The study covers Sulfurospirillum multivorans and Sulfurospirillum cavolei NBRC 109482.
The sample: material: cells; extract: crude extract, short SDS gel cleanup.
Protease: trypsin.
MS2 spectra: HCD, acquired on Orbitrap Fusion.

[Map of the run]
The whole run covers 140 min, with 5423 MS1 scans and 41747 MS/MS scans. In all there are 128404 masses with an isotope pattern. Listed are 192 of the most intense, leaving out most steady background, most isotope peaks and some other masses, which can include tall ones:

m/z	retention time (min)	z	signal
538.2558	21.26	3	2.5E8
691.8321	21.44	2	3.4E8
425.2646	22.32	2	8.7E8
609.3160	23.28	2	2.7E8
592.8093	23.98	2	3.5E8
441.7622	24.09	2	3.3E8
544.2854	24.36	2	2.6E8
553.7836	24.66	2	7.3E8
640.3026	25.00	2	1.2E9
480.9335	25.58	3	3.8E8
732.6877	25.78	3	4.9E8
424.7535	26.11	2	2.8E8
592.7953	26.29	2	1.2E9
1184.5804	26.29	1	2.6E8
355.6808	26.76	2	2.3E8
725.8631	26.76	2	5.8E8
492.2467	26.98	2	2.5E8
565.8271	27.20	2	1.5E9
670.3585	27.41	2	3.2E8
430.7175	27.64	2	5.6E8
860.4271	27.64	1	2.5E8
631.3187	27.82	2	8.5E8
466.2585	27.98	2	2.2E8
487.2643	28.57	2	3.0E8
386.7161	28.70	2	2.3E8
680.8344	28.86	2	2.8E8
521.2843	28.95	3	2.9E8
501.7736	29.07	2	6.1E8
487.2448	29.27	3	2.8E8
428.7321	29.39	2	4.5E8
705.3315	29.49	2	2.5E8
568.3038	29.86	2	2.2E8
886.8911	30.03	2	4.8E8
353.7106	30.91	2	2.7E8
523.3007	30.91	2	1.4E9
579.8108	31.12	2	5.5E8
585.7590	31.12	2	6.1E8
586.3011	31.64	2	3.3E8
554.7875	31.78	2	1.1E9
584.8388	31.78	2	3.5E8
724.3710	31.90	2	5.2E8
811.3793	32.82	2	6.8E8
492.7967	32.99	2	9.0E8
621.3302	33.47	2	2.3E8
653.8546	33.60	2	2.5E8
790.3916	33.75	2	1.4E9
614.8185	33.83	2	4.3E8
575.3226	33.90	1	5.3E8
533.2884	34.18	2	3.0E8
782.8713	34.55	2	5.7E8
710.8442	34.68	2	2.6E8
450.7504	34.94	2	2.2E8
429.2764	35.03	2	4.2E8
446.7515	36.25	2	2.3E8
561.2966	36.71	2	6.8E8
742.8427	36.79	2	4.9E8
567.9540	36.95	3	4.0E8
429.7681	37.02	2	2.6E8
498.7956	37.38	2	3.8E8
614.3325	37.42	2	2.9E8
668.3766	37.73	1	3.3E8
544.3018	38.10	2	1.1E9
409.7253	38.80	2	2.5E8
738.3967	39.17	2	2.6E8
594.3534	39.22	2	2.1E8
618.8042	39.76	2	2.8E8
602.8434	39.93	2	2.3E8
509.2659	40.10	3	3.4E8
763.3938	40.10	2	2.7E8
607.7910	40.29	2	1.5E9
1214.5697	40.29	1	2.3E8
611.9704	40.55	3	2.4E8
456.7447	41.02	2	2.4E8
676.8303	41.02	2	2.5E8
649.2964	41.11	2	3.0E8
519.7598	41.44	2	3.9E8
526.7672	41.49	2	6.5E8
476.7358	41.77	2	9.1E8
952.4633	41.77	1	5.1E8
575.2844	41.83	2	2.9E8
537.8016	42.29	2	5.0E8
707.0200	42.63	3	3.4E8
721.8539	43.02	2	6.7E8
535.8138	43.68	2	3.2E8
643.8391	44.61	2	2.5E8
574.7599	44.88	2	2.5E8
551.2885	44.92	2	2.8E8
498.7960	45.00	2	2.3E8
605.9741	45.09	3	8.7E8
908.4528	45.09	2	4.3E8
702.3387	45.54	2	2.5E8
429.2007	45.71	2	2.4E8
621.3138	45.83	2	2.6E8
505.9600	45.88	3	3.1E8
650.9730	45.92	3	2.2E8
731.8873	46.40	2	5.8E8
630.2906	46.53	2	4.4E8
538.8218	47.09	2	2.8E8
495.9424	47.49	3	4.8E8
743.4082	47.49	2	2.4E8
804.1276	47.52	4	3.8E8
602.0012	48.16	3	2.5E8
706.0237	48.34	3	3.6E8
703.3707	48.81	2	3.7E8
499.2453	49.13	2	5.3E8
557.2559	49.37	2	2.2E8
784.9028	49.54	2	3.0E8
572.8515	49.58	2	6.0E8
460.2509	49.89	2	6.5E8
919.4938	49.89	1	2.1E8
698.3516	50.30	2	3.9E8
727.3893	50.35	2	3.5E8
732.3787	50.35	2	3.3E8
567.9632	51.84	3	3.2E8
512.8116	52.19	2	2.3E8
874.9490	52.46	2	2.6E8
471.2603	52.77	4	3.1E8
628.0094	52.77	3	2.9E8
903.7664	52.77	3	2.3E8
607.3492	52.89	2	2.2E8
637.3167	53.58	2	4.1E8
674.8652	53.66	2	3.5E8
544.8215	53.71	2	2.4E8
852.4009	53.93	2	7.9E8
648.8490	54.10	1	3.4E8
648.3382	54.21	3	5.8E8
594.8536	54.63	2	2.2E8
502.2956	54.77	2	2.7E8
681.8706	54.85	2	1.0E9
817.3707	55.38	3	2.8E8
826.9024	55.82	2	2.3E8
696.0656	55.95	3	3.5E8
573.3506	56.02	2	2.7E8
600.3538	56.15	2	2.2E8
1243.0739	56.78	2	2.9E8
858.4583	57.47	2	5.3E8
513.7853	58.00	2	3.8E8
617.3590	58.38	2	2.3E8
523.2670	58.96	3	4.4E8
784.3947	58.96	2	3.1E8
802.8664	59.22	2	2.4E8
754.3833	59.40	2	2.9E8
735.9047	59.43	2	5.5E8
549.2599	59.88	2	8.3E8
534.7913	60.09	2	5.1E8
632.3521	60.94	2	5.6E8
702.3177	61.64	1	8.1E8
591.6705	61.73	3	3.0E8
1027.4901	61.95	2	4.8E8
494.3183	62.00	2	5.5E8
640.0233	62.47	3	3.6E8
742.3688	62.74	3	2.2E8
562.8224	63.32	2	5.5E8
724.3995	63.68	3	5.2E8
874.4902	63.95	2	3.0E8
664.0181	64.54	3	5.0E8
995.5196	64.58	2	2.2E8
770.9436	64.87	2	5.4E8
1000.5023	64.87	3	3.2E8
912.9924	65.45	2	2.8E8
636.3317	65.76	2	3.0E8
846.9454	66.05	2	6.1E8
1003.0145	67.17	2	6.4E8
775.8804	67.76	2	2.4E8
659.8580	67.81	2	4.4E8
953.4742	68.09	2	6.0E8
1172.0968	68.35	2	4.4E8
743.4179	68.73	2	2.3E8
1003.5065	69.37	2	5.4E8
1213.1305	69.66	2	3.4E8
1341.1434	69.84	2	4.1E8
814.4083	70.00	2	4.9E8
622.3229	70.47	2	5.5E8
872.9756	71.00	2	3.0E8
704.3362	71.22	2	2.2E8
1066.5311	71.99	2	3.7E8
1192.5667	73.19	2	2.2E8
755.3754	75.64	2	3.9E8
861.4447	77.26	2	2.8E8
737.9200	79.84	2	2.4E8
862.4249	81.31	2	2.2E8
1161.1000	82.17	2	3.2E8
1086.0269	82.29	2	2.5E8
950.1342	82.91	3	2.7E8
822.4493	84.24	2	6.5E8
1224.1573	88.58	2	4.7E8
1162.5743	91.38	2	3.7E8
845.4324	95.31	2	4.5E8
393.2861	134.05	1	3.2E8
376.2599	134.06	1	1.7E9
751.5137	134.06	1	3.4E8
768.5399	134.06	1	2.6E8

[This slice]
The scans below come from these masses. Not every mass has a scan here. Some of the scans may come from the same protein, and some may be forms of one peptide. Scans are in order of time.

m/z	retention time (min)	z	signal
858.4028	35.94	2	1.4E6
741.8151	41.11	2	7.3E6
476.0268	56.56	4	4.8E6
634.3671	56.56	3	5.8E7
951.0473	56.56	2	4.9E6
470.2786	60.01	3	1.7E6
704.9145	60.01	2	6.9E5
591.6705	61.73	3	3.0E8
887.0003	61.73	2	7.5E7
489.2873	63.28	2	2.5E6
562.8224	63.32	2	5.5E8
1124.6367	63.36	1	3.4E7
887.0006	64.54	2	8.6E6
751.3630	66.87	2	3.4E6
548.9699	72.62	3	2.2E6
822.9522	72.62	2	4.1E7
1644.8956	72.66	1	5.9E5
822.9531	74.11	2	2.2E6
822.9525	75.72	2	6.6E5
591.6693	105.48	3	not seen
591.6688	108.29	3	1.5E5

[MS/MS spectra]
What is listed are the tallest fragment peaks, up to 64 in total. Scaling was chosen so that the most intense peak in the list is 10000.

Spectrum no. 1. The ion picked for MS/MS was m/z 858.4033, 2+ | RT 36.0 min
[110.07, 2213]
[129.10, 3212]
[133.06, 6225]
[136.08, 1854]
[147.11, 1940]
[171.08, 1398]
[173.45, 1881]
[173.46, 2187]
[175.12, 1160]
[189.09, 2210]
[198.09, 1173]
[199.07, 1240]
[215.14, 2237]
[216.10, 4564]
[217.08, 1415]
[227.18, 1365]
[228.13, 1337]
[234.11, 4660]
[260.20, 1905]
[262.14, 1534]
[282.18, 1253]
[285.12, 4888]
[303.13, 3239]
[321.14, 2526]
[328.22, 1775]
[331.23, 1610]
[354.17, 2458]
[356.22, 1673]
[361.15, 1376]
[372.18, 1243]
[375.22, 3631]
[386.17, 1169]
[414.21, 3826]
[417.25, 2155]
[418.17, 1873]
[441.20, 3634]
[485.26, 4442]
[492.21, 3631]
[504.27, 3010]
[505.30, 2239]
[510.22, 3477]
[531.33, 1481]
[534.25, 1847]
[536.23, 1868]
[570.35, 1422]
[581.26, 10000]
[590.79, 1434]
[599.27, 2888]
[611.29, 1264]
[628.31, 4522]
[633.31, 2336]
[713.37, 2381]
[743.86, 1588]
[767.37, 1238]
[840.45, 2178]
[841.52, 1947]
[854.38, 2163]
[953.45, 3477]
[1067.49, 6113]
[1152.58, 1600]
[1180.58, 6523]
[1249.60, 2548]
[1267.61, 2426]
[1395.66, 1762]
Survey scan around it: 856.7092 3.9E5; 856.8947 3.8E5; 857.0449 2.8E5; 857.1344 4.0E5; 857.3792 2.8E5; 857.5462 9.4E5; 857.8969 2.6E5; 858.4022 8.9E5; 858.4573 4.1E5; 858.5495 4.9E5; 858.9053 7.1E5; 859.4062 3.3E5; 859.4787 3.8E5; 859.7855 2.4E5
Fragment assignments: immonium H = 110.07, y1 = 133.06, immonium Y = 136.08, y2-H2O = 216.10, y2-NH3 = 217.08, y2 = 234.11, y3-H2O = 303.13, y3 = 321.14, b3 = 414.21, b9 2+ = 534.25, y5 = 536.23, b10 2+ = 590.79, b7 = 854.38, b8 = 953.45, b9 = 1067.49, a10 = 1152.58, b10 = 1180.58, b11-H2O = 1249.60, b11 = 1267.61, b12 = 1395.66
Top hit: YLHPNNDVNLSQSTN
Assignment confidence: 0.99
Next best: none close
From: Aspartate ammonia-lyase (aspA2, A0AA86E0R0)

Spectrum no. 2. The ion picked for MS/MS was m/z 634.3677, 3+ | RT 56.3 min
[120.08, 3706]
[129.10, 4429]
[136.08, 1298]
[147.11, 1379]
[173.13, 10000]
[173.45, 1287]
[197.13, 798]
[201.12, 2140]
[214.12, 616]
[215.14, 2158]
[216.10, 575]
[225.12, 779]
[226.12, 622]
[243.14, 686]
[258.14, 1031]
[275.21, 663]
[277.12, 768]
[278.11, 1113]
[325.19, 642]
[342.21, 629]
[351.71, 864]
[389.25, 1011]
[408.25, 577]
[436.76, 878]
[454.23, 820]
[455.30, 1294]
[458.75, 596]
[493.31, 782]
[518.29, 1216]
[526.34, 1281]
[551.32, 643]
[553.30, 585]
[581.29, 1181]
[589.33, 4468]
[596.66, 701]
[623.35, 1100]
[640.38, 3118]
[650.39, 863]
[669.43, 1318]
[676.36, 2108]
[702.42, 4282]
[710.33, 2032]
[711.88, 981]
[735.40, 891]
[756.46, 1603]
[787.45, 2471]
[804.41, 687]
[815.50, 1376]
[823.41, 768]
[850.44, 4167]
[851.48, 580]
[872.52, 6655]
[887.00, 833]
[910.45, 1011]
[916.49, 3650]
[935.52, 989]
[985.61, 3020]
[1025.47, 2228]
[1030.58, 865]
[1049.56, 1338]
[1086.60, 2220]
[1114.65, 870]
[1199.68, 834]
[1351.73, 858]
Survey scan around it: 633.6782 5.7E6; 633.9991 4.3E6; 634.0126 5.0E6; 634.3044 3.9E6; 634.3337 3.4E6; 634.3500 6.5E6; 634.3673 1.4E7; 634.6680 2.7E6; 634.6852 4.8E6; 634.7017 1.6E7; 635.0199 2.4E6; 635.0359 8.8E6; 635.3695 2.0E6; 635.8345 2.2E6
Fragment assignments: immonium F = 120.08, y1-H2O = 129.10, y1 = 147.11, int. AAA = 214.12, int. NK = 243.14, y2 = 275.21, int. FE = 277.12, b4-NH3 = 325.19, b4 = 342.21, y6 2+ = 351.71, y3 = 389.25, y7 2+ = 408.25, y8 2+ = 436.76, b5 = 455.30, b9 2+ = 458.75, y9 2+ = 493.31, y4 = 518.29, b6 = 526.34, y5 = 589.33, b7-NH3 = 623.35, b7 = 640.38, y6 = 702.42, b8 = 787.45, y7 = 815.50, y16 2+ = 851.48, y8 = 872.52, y17 2+ = 887.00, b9 = 916.49, y9 = 985.61, b11 = 1086.60, y10 = 1114.65, b12 = 1199.68
Top hit: KAAALANFELGLLAENKK
Assignment confidence: 0.99
Next best: none close
From: Aspartate ammonia-lyase (aspA2, A0AA86E0R0)
Probably co-isolated: IPAGVEVSVNGDLVEFKK, charge 3, m/z 634.35; its peaks: y4 = 551.32, y5 = 650.39, y8 = 935.52, y9 = 1049.56

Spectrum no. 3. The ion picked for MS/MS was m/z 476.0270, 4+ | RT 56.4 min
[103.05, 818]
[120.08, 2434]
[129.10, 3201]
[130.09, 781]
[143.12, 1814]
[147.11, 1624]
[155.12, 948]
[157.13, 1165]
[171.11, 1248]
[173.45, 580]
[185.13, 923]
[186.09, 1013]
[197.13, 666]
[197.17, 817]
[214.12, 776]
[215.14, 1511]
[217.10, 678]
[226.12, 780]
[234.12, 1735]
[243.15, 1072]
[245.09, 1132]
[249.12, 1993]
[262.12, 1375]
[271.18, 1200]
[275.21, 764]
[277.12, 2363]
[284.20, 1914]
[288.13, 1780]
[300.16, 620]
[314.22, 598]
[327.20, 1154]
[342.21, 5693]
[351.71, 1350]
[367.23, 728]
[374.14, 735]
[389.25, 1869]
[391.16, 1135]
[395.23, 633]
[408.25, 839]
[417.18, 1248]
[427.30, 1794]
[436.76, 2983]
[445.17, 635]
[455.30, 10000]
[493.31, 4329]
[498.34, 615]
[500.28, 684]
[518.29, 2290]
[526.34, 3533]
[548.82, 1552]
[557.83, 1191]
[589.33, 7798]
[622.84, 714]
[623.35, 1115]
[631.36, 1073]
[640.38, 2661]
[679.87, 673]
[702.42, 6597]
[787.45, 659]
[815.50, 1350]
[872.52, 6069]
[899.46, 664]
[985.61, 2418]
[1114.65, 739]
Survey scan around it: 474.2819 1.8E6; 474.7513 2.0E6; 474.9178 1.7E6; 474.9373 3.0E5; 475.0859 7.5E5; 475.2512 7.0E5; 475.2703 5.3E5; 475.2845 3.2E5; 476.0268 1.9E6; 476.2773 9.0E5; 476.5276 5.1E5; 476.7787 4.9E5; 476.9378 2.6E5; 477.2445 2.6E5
Same neutral mass as scan 2, at another charge and at about the same time. Recurring here: that scan's y6 2+, y7, y7 2+, y8, y8 2+, y9, y9 2+ and y10.
Fragment assignments: immonium F = 120.08, y1-H2O = 129.10, y1-NH3 = 130.09, int. LG-CO = 143.12, y1 = 147.11, int. AL-CO = 157.13, int. LG = 171.11, int. AL = 185.13, int. AN = 186.09, int. AAA = 214.12, int. NF-CO = 234.12, int. NK = 243.15, int. FE-CO = 249.12, int. NF = 262.12, b3 = 271.18, y2 = 275.21, int. FE = 277.12, int. LGL = 284.20, int. ELG = 300.16, a4 = 314.22, int. AAAL = 327.20, b4 = 342.21, y6 2+ = 351.71, y3 = 389.25, int. NFE = 391.16, y7 2+ = 408.25, a5 = 427.30, y8 2+ = 436.76, b5 = 455.30, y9 2+ = 493.31, a6 = 498.34, y4-H2O = 500.28, y4 = 518.29, b6 = 526.34, y10-H2O 2+ = 548.82, y10 2+ = 557.83, y5 = 589.33, b7-NH3 = 623.35, y11 2+ = 631.36, b7 = 640.38, y12-NH3 2+ = 679.87, y6 = 702.42, b8 = 787.45, y7 = 815.50, y8 = 872.52, b9-NH3 = 899.46, y9 = 985.61, y10 = 1114.65
Top hit: KAAALANFELGLLAENKK
Assignment confidence: 0.99
Next best: none close
From: Aspartate ammonia-lyase (aspA2, A0AA86E0R0)

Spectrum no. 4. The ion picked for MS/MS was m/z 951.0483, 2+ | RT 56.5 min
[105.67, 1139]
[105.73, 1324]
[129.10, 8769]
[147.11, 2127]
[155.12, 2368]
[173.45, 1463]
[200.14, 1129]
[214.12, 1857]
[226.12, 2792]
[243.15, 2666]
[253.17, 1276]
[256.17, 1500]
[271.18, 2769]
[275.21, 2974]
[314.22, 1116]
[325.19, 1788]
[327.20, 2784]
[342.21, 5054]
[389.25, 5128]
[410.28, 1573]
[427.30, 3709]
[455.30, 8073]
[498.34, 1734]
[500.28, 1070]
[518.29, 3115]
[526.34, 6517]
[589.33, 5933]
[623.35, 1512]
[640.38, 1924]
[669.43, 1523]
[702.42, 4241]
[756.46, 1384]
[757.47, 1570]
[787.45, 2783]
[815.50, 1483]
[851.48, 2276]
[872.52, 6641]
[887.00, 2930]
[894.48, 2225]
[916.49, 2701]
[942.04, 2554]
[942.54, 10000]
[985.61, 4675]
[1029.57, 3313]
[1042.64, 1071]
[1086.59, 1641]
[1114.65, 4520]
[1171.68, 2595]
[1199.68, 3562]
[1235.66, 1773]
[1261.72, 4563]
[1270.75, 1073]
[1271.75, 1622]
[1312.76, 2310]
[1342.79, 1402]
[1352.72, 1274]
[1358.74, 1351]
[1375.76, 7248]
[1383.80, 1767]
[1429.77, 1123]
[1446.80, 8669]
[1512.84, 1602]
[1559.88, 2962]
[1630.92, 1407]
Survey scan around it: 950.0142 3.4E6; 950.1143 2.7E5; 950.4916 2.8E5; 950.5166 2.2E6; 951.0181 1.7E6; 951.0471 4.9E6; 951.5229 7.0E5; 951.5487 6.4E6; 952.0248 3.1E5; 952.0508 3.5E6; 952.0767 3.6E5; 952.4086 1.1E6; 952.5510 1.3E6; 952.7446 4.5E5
The same neutral mass as scan 2, in a different charge state and at about the same time. Shared peaks include scan 2's y5, y6, y7, y8, y9, y10, y16 2+ and y17 2+.
Fragment assignments: y1-H2O = 129.10, y1 = 147.11, b2 = 200.14, int. AAA = 214.12, int. NK = 243.15, b3-H2O = 253.17, int. AAL = 256.17, b3 = 271.18, y2 = 275.21, a4 = 314.22, b4-NH3 = 325.19, int. AAAL = 327.20, b4 = 342.21, y3 = 389.25, a5 = 427.30, b5 = 455.30, a6 = 498.34, y4-H2O = 500.28, y4 = 518.29, b6 = 526.34, y5 = 589.33, b7-NH3 = 623.35, b7 = 640.38, y6 = 702.42, b8 = 787.45, y7 = 815.50, y16 2+ = 851.48, y8 = 872.52, y17 2+ = 887.00, b9 = 916.49, prec-H2O 2+ = 942.04, prec-NH3 2+ = 942.54, y9 = 985.61, b10 = 1029.57, b11 = 1086.59, y10 = 1114.65, a12 = 1171.68, b12 = 1199.68, y11 = 1261.72, b13 = 1312.76, y12-NH3 = 1358.74, y12 = 1375.76, b14 = 1383.80, y13-NH3 = 1429.77, y13 = 1446.80, b15 = 1512.84, y14 = 1559.88, y15 = 1630.92
Top hit: KAAALANFELGLLAENKK
Assignment confidence: 0.99
Next best: none close
From: Aspartate ammonia-lyase (aspA2, A0AA86E0R0)

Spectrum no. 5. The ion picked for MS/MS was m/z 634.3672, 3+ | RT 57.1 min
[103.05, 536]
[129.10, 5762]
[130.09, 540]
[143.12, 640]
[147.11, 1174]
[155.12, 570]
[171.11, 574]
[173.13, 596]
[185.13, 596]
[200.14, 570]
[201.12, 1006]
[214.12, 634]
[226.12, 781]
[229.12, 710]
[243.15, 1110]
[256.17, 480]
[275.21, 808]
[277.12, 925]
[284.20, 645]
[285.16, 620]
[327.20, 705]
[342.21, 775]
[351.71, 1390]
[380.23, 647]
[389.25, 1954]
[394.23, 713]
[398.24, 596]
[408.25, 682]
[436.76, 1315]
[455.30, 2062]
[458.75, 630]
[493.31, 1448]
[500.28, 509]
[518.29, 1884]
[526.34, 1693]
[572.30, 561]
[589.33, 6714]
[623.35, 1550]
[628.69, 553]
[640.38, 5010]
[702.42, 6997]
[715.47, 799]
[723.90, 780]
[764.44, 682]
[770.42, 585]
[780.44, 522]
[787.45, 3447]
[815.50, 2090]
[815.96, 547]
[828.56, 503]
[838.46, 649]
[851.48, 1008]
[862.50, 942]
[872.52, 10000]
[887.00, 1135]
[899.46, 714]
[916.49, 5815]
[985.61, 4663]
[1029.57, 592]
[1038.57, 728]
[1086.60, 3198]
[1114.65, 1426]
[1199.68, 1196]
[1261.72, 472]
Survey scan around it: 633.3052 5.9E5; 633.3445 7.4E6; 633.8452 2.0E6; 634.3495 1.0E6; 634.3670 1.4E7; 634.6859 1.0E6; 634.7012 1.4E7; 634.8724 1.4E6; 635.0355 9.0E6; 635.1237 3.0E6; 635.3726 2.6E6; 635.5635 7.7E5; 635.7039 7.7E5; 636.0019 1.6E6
Same neutral mass as scan 3, in a different charge state. Recurring here: scan 3's y6 2+, y7, y7 2+, y8, y8 2+, y9, y9 2+ and y10.
Fragment assignments: y1-H2O = 129.10, y1-NH3 = 130.09, int. LG-CO = 143.12, y1 = 147.11, int. LG = 171.11, int. AL = 185.13, b2 = 200.14, int. AAA = 214.12, int. NK = 243.15, int. AAL = 256.17, y2 = 275.21, int. FE = 277.12, int. LGL = 284.20, int. AAAL = 327.20, b4 = 342.21, y6 2+ = 351.71, y3 = 389.25, b8 2+ = 394.23, y7 2+ = 408.25, y8 2+ = 436.76, b5 = 455.30, b9 2+ = 458.75, y9 2+ = 493.31, y4-H2O = 500.28, y4 = 518.29, b6 = 526.34, y5-NH3 = 572.30, y5 = 589.33, b7-NH3 = 623.35, prec-NH3 3+ = 628.69, b7 = 640.38, y6 = 702.42, y13 2+ = 723.90, b8-NH3 = 770.42, y14 2+ = 780.44, b8 = 787.45, y7 = 815.50, y15 2+ = 815.96, y16 2+ = 851.48, y8 = 872.52, y17 2+ = 887.00, b9-NH3 = 899.46, b9 = 916.49, y9 = 985.61, b10 = 1029.57, b11 = 1086.60, y10 = 1114.65, b12 = 1199.68, y11 = 1261.72
Top hit: KAAALANFELGLLAENKK
Assignment confidence: 0.99
Next best: none close
From: Aspartate ammonia-lyase (aspA2, A0AA86E0R0)

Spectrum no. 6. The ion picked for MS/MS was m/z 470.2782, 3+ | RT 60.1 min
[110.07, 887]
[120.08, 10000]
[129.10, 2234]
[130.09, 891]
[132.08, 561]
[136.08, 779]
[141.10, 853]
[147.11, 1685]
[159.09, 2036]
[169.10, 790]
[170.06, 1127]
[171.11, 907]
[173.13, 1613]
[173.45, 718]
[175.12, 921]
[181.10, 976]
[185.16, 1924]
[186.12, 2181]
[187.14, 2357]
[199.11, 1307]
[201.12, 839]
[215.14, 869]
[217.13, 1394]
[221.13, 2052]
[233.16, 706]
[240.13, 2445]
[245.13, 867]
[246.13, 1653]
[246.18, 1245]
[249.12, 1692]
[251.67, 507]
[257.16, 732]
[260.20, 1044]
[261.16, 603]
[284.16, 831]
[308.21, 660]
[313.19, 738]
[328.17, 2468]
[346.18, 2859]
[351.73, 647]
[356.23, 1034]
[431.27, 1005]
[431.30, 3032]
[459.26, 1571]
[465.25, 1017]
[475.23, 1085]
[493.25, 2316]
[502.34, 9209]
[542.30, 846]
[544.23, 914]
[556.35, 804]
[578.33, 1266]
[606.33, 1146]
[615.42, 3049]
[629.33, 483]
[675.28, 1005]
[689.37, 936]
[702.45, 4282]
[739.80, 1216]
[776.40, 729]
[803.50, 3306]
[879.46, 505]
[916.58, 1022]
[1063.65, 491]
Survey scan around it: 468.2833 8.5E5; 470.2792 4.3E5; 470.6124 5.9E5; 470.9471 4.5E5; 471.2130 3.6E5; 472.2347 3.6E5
Fragment assignments: immonium F = 120.08, y1-H2O = 129.10, y1-NH3 = 130.09, y1 = 147.11, int. PT-CO = 171.11, int. SL-CO = 173.13, int. PT-H2O = 181.10, int. IT-CO = 187.14, int. PT = 199.11, int. SL = 201.12, int. IT = 215.14, a2 = 217.13, int. TF-CO = 221.13, int. FI-CO = 233.16, b2 = 245.13, y2 = 246.18, int. TF = 249.12, y4 2+ = 251.67, int. AK[+57.0215] = 257.16, int. FI = 261.16, y5 2+ = 308.21, b3-H2O = 328.17, b3 = 346.18, y6 2+ = 351.73, int. AK[+57.0215]V = 356.23, y3 = 431.30, int. PTFI = 459.26, a4 = 465.25, b4-H2O = 475.23, b4 = 493.25, y4 = 502.34, a5 = 578.33, b5 = 606.33, y5 = 615.42, b6-H2O = 689.37, y6 = 702.45, b7-H2O = 776.40, y7 = 803.50, y8 = 916.58, y9 = 1063.65
Top hit: FPTFITSLAK[+57.0215]VK
Assignment confidence: 0.90
Next best: none close
From: Aspartate ammonia-lyase (aspA2, A0AA86E0R0)

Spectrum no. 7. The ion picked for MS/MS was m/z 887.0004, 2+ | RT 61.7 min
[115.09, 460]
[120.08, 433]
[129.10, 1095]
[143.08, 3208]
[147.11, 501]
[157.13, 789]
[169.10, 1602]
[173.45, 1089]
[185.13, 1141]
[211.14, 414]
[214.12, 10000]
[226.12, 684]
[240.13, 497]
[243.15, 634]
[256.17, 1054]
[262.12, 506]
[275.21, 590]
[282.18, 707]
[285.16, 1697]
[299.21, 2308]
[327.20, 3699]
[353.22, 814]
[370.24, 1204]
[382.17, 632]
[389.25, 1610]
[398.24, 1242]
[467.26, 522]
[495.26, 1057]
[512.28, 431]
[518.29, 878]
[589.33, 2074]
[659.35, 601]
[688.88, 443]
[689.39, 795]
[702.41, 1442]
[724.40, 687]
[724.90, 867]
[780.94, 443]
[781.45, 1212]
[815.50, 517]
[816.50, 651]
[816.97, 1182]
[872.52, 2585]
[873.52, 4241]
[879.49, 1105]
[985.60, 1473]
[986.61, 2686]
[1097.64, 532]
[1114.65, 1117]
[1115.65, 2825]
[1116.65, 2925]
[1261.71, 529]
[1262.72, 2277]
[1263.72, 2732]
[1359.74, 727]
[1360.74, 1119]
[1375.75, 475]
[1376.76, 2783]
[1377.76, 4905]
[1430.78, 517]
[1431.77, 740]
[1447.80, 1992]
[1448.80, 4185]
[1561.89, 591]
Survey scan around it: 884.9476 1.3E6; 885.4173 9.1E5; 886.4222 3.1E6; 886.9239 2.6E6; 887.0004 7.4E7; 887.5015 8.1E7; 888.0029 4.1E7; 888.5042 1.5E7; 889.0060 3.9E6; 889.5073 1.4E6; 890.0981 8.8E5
Against scan 3, the neutral mass is about 128.09 Da lighter. Recurring here: scan 3's y3, y4, y5, y6, y7, y8, y9 and y10. Shifted by that mass: scan 3's b3 to 143.08 (b2 here), b4 to 214.12 (b3 here), b5 to 327.20 (b4 here), b6 to 398.24 (b5 here), b7 to 512.28 (b6 here).
Fragment assignments: a2 = 115.09, immonium F = 120.08, y1-H2O = 129.10, b2 = 143.08, y1 = 147.11, b3 = 214.12, int. AAL = 256.17, y2 = 275.21, a4 = 299.21, b4 = 327.20, a5 = 370.24, y3 = 389.25, b5 = 398.24, b6-NH3 = 495.26, b6 = 512.28, y4 = 518.29, y5 = 589.33, b7 = 659.35, y6 = 702.41, y7 = 815.50, y8 = 872.52, y9 = 985.60, y10 = 1114.65, y11 = 1261.71, y12 = 1375.75
Top hit: AAALANFELGLLAENKK
Assignment confidence: 0.99
Next best: none close
From: Aspartate ammonia-lyase (aspA2, A0AA86E0R0)

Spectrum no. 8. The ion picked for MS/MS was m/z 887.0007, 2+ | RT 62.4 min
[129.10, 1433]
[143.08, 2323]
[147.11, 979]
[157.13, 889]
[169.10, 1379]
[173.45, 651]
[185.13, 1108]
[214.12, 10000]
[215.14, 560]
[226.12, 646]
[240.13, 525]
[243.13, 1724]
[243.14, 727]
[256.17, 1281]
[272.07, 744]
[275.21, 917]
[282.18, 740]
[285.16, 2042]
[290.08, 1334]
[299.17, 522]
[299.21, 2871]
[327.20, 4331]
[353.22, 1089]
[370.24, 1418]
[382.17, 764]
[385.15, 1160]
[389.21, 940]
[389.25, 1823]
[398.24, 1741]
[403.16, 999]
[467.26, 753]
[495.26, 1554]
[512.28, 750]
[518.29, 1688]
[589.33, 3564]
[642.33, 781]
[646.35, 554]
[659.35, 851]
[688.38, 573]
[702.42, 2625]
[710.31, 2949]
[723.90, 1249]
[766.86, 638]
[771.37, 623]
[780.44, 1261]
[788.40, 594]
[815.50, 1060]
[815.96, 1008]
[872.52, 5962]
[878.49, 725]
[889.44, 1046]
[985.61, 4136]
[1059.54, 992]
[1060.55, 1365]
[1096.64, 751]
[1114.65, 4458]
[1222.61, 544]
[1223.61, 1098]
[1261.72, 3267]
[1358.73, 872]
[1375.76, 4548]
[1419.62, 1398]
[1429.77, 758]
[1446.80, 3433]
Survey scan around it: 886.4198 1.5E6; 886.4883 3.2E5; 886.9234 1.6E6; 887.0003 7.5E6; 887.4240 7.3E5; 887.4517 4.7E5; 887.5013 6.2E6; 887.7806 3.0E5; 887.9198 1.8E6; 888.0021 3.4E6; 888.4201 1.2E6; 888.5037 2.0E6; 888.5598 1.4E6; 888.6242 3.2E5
Same precursor as scan 7. Shared peaks include that scan's y5, y6, y7, y8, y9, y10, y11 and y12.
Fragment assignments: y1-H2O = 129.10, b2 = 143.08, y1 = 147.11, int. AL-CO = 157.13, int. AL = 185.13, b3 = 214.12, int. EL-CO = 215.14, int. EL = 243.13, int. NK = 243.14, int. AAL = 256.17, y2 = 275.21, int. LAN = 299.17, a4 = 299.21, b4 = 327.20, a5 = 370.24, y3 = 389.25, b5 = 398.24, b6-NH3 = 495.26, b6 = 512.28, y4 = 518.29, y5 = 589.33, b7-NH3 = 642.33, b7 = 659.35, y12 2+ = 688.38, y6 = 702.42, y13 2+ = 723.90, b8-NH3 = 771.37, y14 2+ = 780.44, b8 = 788.40, y7 = 815.50, y15 2+ = 815.96, y8 = 872.52, prec-NH3 2+ = 878.49, y9 = 985.61, y10-H2O = 1096.64, y10 = 1114.65, y11 = 1261.72, y12-NH3 = 1358.73, y12 = 1375.76, y13-NH3 = 1429.77, y13 = 1446.80
Top hit: AAALANFELGLLAENKK
Assignment confidence: 0.99
Next best: none close
From: Aspartate ammonia-lyase (aspA2, A0AA86E0R0)

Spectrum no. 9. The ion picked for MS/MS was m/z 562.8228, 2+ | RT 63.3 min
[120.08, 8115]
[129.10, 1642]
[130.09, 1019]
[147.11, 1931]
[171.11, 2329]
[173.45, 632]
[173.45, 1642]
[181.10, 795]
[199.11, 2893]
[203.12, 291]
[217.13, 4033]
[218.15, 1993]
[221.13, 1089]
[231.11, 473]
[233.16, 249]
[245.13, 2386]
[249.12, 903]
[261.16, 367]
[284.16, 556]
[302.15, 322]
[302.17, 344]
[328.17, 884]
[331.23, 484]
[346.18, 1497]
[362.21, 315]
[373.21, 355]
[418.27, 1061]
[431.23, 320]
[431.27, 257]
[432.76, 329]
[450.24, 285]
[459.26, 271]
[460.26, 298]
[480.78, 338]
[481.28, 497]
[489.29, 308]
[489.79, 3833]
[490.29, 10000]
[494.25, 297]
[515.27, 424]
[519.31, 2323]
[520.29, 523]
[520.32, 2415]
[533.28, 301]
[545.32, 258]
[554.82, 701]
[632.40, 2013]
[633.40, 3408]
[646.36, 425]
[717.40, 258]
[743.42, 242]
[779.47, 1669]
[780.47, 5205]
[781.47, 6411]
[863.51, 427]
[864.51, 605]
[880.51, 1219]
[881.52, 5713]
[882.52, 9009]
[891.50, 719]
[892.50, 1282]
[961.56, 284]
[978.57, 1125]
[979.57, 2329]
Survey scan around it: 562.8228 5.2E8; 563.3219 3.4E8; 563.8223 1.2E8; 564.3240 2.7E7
Compared with scan 6, this peptide measures about 284.18 Da lighter. Recurring here: that scan's b2, b3 and y1. Shifted by that mass: that scan's y4 to 218.15 (y2 here), y5 to 331.23 (y3 here), y6 to 418.27 (y4 here), y7 to 519.31 (y5 here), y8 to 632.40 (y6 here).
Fragment assignments: immonium F = 120.08, y1-H2O = 129.10, y1-NH3 = 130.09, y1 = 147.11, a2 = 217.13, y2 = 218.15, b2 = 245.13, int. ITS-H2O = 284.16, int. ITS = 302.17, b3-H2O = 328.17, y3 = 331.23, b3 = 346.18, int. TFI = 362.21, int. TSLA = 373.21, y4 = 418.27, int. PTFI = 459.26, y9 2+ = 489.29, y5 = 519.31, y6 = 632.40, y7 = 779.47, y8 = 880.51
Top hit: FPTFITSLAK
Assignment confidence: 0.99
Next best: none close
From: Aspartate ammonia-lyase (aspA2, A0AA86E0R0)

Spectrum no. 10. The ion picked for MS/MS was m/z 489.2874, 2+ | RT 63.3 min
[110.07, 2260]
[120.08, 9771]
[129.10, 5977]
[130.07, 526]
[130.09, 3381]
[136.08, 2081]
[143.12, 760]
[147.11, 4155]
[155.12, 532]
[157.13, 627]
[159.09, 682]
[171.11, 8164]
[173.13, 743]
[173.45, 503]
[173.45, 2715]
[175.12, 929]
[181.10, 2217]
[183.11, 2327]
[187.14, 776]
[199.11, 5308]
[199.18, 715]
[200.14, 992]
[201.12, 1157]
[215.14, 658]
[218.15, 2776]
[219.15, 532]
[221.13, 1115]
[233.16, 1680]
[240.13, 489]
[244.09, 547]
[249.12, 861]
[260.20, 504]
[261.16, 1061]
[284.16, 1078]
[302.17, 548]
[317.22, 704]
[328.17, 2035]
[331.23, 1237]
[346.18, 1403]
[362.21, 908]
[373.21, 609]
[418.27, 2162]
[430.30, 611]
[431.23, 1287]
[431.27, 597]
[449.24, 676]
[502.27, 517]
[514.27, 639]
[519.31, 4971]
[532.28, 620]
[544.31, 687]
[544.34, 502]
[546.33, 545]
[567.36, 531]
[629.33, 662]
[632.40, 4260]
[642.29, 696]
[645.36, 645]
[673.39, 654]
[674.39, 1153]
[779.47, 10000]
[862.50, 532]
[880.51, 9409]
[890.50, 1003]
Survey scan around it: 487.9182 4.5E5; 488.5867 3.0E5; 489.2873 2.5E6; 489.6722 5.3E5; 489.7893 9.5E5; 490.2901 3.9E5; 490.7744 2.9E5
Compared with scan 9, this peptide measures about 147.07 Da lighter. Shared peaks include that scan's y1, y2, y3, y4, y5, y6, y7 and y8. Shifted by that mass: scan 9's b3 to 199.11 (b2 here).
Fragment assignments: immonium F = 120.08, y1-H2O = 129.10, y1-NH3 = 130.09, y1 = 147.11, a2 = 171.11, b2-H2O = 181.10, int. IT-CO = 187.14, b2 = 199.11, y2-H2O = 200.14, y2-NH3 = 201.12, int. IT = 215.14, y2 = 218.15, int. TF-CO = 221.13, int. FI-CO = 233.16, int. TF = 249.12, int. FI = 261.16, int. ITS-H2O = 284.16, int. ITS = 302.17, b3-H2O = 328.17, y3 = 331.23, b3 = 346.18, int. TFI = 362.21, int. TSLA = 373.21, y4 = 418.27, int. FITS = 449.24, y5 = 519.31, b6-H2O = 629.33, y6 = 632.40, y7 = 779.47, y8-H2O = 862.50, y8 = 880.51
Top hit: PTFITSLAK
Assignment confidence: 0.99
Next best: none close
From: Aspartate ammonia-lyase (aspA2, A0AA86E0R0)

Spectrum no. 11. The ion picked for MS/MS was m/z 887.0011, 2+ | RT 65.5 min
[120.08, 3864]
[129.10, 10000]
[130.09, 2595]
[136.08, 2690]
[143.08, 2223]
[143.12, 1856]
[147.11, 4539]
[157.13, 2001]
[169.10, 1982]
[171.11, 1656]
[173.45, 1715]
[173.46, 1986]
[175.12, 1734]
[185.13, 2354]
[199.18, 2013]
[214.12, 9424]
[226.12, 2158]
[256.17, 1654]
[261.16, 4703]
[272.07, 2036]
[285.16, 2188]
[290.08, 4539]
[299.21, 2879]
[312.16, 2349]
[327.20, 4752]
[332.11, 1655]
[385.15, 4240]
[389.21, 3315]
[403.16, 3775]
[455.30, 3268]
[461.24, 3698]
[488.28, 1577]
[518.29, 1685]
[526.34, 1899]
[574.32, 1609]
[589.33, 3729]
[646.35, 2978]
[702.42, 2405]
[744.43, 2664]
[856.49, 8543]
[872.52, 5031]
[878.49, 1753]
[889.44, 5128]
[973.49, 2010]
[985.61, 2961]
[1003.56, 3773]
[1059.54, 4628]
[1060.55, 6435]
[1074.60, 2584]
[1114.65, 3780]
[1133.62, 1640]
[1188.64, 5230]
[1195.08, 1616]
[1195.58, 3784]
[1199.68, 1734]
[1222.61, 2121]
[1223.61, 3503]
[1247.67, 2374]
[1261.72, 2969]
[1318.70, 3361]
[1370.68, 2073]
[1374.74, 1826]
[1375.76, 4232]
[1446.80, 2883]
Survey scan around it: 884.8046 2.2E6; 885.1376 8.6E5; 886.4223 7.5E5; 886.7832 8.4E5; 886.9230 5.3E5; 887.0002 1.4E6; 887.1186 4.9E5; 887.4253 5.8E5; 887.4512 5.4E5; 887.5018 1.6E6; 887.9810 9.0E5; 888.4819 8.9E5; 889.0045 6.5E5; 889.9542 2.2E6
Fragment assignments: no ion series assigned
Top hit: no confident match
Part of the spectrum fits: EC[+57.0215]LFYGLGADGTVGANK, charge 2, m/z 886.42; its peaks: y1 = 147.11, y2 = 261.16, b2 = 290.08, y4 = 389.21, b3 = 403.16, y5 = 488.28, y6 = 589.33, y7 = 646.35, y10 = 889.44, y12 = 1059.54, y13 = 1222.61

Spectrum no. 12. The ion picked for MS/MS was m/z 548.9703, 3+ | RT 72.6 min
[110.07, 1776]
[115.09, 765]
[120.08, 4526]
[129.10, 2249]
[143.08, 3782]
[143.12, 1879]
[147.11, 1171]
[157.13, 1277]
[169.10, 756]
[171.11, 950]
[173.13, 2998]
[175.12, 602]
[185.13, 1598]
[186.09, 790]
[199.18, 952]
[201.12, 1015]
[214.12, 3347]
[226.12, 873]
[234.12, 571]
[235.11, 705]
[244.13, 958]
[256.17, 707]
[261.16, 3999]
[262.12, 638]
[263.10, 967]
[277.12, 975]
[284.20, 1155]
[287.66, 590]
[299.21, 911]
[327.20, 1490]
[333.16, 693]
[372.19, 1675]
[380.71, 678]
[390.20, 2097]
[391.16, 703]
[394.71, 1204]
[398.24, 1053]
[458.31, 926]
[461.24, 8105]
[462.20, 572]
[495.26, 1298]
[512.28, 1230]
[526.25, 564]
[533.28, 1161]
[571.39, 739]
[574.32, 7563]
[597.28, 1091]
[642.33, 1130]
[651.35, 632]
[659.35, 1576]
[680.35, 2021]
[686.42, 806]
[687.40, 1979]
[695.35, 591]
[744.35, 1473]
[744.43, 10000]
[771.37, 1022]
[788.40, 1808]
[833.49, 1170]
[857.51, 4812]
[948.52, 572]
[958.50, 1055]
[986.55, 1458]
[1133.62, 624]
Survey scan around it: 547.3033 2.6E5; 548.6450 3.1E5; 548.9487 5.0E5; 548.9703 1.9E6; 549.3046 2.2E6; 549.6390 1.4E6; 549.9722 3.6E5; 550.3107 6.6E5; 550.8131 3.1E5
Against scan 7, this peptide measures about 128.10 Da lighter. Shared peaks include that scan's b2, b3, b4, b5, b6, b7 and y1. Moved by the same mass: scan 7's y3 to 261.16 (y2 here), y4 to 390.20 (y3 here), y5 to 461.24 (y4 here), y6 to 574.32 (y5 here), y7 to 687.40 (y6 here).
Fragment assignments: a2 = 115.09, immonium F = 120.08, y1-H2O = 129.10, b2 = 143.08, int. LG-CO = 143.12, y1 = 147.11, int. AL-CO = 157.13, int. LG = 171.11, int. AL = 185.13, int. AN = 186.09, b3 = 214.12, int. NF-CO = 234.12, y2-NH3 = 244.13, int. AAL = 256.17, y2 = 261.16, int. NF = 262.12, int. FE = 277.12, int. LGL = 284.20, y5 2+ = 287.66, a4 = 299.21, b4 = 327.20, int. ANF = 333.16, y3-H2O = 372.19, y3 = 390.20, int. NFE = 391.16, b5 = 398.24, y4 = 461.24, int. ANFE = 462.20, b6-NH3 = 495.26, b6 = 512.28, y5 = 574.32, b7-NH3 = 642.33, y12-NH3 2+ = 651.35, b7 = 659.35, y6 = 687.40, y7 = 744.43, b8-NH3 = 771.37, b8 = 788.40, y8 = 857.51, b10 = 958.50, y9 = 986.55, y10 = 1133.62
Top hit: AAALANFELGLLAENK
Assignment confidence: 0.99
Next best: none close
From: Aspartate ammonia-lyase (aspA2, A0AA86E0R0)

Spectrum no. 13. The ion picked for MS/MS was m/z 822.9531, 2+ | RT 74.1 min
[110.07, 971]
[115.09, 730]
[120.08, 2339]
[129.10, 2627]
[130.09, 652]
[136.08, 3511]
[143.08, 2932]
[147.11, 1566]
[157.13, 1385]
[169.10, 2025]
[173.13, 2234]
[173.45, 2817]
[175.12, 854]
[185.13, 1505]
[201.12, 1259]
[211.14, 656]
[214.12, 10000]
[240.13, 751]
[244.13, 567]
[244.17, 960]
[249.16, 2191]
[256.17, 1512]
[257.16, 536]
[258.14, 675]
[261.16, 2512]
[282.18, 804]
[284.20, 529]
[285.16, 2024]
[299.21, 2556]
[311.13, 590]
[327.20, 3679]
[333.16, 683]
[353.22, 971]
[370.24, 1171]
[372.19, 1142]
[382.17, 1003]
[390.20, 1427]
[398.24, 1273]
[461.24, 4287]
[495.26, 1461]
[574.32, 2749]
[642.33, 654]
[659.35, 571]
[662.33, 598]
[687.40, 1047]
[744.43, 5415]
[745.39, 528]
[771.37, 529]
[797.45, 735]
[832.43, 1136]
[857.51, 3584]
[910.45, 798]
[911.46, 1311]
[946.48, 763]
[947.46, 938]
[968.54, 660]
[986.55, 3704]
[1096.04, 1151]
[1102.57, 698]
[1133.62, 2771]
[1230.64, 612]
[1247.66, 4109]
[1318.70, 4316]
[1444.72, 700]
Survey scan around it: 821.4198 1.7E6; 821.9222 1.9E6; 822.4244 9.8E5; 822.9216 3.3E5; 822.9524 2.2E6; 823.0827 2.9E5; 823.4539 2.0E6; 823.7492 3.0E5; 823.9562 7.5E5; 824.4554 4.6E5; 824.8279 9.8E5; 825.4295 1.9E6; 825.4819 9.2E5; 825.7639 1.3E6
The same neutral mass as scan 12, at another charge, but 2 min later. The peaks in common include scan 12's y3, y4, y5, y6, y7, y8, y9 and y10.
Fragment assignments: a2 = 115.09, immonium F = 120.08, y1-H2O = 129.10, y1-NH3 = 130.09, b2 = 143.08, y1 = 147.11, int. AL-CO = 157.13, int. AL = 185.13, b3 = 214.12, y2-NH3 = 244.13, int. AAL = 256.17, y2 = 261.16, int. LGL = 284.20, a4 = 299.21, b4 = 327.20, int. ANF = 333.16, a5 = 370.24, y3-H2O = 372.19, y3 = 390.20, b5 = 398.24, y4 = 461.24, b6-NH3 = 495.26, y5 = 574.32, b7-NH3 = 642.33, b7 = 659.35, y6 = 687.40, y7 = 744.43, b8-NH3 = 771.37, y8 = 857.51, y9-H2O = 968.54, y9 = 986.55, y10 = 1133.62, y11-NH3 = 1230.64, y11 = 1247.66, y12 = 1318.70
Top hit: AAALANFELGLLAENK
Assignment confidence: 0.99
Next best: none close
From: Aspartate ammonia-lyase (aspA2, A0AA86E0R0)
Probably co-isolated: YLPGFNSHFSTIGVNGINEMIR, charge 3, m/z 822.75; its peaks: y1 = 175.12, y5 = 662.33, y7 = 832.43, y8 = 946.48, y10 = 1102.57

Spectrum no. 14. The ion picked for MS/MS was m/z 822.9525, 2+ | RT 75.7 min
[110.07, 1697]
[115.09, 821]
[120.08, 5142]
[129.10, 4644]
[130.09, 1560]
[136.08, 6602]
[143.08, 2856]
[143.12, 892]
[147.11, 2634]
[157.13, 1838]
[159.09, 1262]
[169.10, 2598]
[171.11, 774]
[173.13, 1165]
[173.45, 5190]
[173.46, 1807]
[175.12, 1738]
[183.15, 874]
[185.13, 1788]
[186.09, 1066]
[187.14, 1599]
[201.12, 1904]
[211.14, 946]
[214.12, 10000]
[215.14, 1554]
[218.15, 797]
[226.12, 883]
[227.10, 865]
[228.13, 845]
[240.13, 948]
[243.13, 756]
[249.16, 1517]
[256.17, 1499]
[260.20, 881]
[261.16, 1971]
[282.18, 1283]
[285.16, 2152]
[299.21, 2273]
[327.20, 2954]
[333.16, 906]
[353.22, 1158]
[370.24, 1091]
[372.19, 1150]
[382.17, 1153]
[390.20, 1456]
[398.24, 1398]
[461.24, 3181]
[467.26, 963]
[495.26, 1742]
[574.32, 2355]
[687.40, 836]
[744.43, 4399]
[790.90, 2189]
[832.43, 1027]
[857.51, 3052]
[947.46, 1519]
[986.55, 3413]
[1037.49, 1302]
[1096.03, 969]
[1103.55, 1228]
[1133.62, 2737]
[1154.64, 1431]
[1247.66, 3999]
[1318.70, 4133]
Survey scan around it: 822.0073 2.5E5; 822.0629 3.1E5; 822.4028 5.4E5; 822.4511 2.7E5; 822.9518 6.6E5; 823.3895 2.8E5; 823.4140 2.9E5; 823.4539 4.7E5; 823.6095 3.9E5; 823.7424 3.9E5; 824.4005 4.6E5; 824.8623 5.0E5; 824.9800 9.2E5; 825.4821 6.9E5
The same precursor as scan 13, but 2 min later. Recurring here: scan 13's y5, y6, y7, y8, y9, y10, y11 and y12.
Fragment assignments: a2 = 115.09, immonium F = 120.08, y1-H2O = 129.10, y1-NH3 = 130.09, b2 = 143.08, int. LG-CO = 143.12, y1 = 147.11, int. AL-CO = 157.13, int. LG = 171.11, int. AL = 185.13, int. AN = 186.09, b3 = 214.12, int. EL-CO = 215.14, int. EL = 243.13, int. AAL = 256.17, y2 = 261.16, a4 = 299.21, b4 = 327.20, int. ANF = 333.16, a5 = 370.24, y3-H2O = 372.19, y3 = 390.20, b5 = 398.24, y4 = 461.24, b6-NH3 = 495.26, y5 = 574.32, y6 = 687.40, y7 = 744.43, y8 = 857.51, y9 = 986.55, y10 = 1133.62, y11 = 1247.66, y12 = 1318.70
Top hit: AAALANFELGLLAENK
Assignment confidence: 0.99
Next best: none close
From: Aspartate ammonia-lyase (aspA2, A0AA86E0R0)

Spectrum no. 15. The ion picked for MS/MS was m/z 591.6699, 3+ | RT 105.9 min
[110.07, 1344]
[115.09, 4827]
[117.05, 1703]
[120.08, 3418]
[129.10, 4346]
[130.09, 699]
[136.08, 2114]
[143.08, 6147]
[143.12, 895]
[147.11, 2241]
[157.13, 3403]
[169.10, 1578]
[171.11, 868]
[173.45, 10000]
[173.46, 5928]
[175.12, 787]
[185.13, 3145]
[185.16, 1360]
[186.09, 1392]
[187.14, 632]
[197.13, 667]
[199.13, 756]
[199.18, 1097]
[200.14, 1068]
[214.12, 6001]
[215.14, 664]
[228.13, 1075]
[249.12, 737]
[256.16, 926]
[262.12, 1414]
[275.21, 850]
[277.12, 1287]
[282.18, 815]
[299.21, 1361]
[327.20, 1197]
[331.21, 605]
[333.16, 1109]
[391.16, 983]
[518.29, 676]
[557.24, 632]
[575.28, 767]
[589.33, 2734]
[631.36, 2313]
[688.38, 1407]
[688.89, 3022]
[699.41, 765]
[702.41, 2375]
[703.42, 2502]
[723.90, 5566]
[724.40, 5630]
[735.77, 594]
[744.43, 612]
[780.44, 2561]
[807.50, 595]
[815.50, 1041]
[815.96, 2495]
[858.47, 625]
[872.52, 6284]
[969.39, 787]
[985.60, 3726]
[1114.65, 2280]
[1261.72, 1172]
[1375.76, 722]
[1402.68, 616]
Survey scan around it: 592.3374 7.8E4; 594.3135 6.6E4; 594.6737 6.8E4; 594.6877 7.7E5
The same neutral mass as scan 8, in a different charge state, but 44 min later. Shared peaks include scan 8's y9, y10, y11, y12, y12 2+, y13 2+, y14 2+ and y15 2+.
Fragment assignments: a2 = 115.09, immonium F = 120.08, y1-H2O = 129.10, y1-NH3 = 130.09, b2 = 143.08, int. LG-CO = 143.12, y1 = 147.11, int. AL-CO = 157.13, int. LG = 171.11, int. AL = 185.13, int. AN = 186.09, b3 = 214.12, int. FE-CO = 249.12, int. AAL = 256.16, int. NF = 262.12, y2 = 275.21, int. FE = 277.12, a4 = 299.21, b4 = 327.20, int. ANF = 333.16, int. NFE = 391.16, y4 = 518.29, y5 = 589.33, y11 2+ = 631.36, y12 2+ = 688.38, y6 = 702.41, y13 2+ = 723.90, y13 2+ 13C = 724.40, y14 2+ = 780.44, y7 = 815.50, y15 2+ = 815.96, y8 = 872.52, y9 = 985.60, y10 = 1114.65, y11 = 1261.72, y12 = 1375.76
Top hit: AAALANFELGLLAENKK
Assignment confidence: 0.99
Next best: none close
From: Aspartate ammonia-lyase (aspA2, A0AA86E0R0)

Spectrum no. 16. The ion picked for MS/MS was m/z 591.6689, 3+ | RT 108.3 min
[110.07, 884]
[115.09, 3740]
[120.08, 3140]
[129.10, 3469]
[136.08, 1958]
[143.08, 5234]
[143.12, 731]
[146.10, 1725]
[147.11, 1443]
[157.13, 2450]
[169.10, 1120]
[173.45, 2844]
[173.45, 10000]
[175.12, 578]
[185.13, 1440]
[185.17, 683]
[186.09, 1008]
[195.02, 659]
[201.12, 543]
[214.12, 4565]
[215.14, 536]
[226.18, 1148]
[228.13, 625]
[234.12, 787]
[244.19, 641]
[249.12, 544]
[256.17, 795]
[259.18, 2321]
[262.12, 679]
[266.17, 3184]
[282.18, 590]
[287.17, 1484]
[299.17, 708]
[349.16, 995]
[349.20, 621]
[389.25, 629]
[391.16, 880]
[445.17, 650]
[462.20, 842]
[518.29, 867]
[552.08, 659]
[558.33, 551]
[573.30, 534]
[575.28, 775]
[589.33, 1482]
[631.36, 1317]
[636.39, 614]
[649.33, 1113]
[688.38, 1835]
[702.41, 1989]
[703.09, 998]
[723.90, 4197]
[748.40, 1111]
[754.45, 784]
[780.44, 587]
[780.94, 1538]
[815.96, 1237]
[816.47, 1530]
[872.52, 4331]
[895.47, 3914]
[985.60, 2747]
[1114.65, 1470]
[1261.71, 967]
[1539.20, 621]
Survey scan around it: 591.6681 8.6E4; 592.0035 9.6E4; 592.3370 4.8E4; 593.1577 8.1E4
The same neutral mass as scan 7, at another charge, but 47 min later. Recurring here: scan 7's y3, y4, y5, y6, y8, y9, y10 and y11.
Fragment assignments: a2 = 115.09, immonium F = 120.08, y1-H2O = 129.10, b2 = 143.08, y1 = 147.11, b3 = 214.12, int. AAL = 256.17, int. LAN = 299.17, y3 = 389.25, int. NFE = 391.16, int. ANFE = 462.20, y4 = 518.29, y5 = 589.33, y11 2+ = 631.36, y12 2+ = 688.38, y6 = 702.41, y13 2+ = 723.90, y14 2+ = 780.44, y15 2+ = 815.96, y15 2+ 13C = 816.47, y8 = 872.52, y9 = 985.60, y10 = 1114.65, y11 = 1261.71
Top hit: AAALANFELGLLAENKK
Assignment confidence: 0.99
Next best: none close
From: Aspartate ammonia-lyase (aspA2, A0AA86E0R0)

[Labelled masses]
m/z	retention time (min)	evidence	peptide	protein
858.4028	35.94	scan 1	YLHPNNDVNLSQSTN	aspA2
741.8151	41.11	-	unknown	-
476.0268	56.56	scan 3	KAAALANFELGLLAENKK	aspA2
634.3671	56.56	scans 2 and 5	KAAALANFELGLLAENKK	aspA2
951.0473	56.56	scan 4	KAAALANFELGLLAENKK	aspA2
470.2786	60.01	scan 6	FPTFITSLAK[+57.0215]VK	aspA2
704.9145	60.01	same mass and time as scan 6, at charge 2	FPTFITSLAK[+57.0215]VK	aspA2
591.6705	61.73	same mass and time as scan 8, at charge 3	AAALANFELGLLAENKK	aspA2
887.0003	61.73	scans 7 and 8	AAALANFELGLLAENKK	aspA2
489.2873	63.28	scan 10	PTFITSLAK	aspA2
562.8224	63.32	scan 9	FPTFITSLAK	aspA2
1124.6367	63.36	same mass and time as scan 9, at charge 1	FPTFITSLAK	aspA2
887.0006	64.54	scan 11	unknown	-
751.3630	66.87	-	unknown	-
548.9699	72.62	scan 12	AAALANFELGLLAENK	aspA2
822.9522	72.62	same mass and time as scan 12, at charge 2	AAALANFELGLLAENK	aspA2
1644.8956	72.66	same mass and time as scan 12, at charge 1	AAALANFELGLLAENK	aspA2
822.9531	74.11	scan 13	AAALANFELGLLAENK	aspA2
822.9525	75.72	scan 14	AAALANFELGLLAENK	aspA2
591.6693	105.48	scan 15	AAALANFELGLLAENKK	aspA2
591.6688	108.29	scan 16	AAALANFELGLLAENKK	aspA2

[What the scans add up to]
- Scans 1, 2, 3, 4, 5, 6, 7, 8, 9, 10, 12, 13, 14, 15 and 16: 7 peptides of Aspartate ammonia-lyase (aspA2, A0AA86E0R0). These scans cover residues 42-71 and 128-142 of its 468 residues.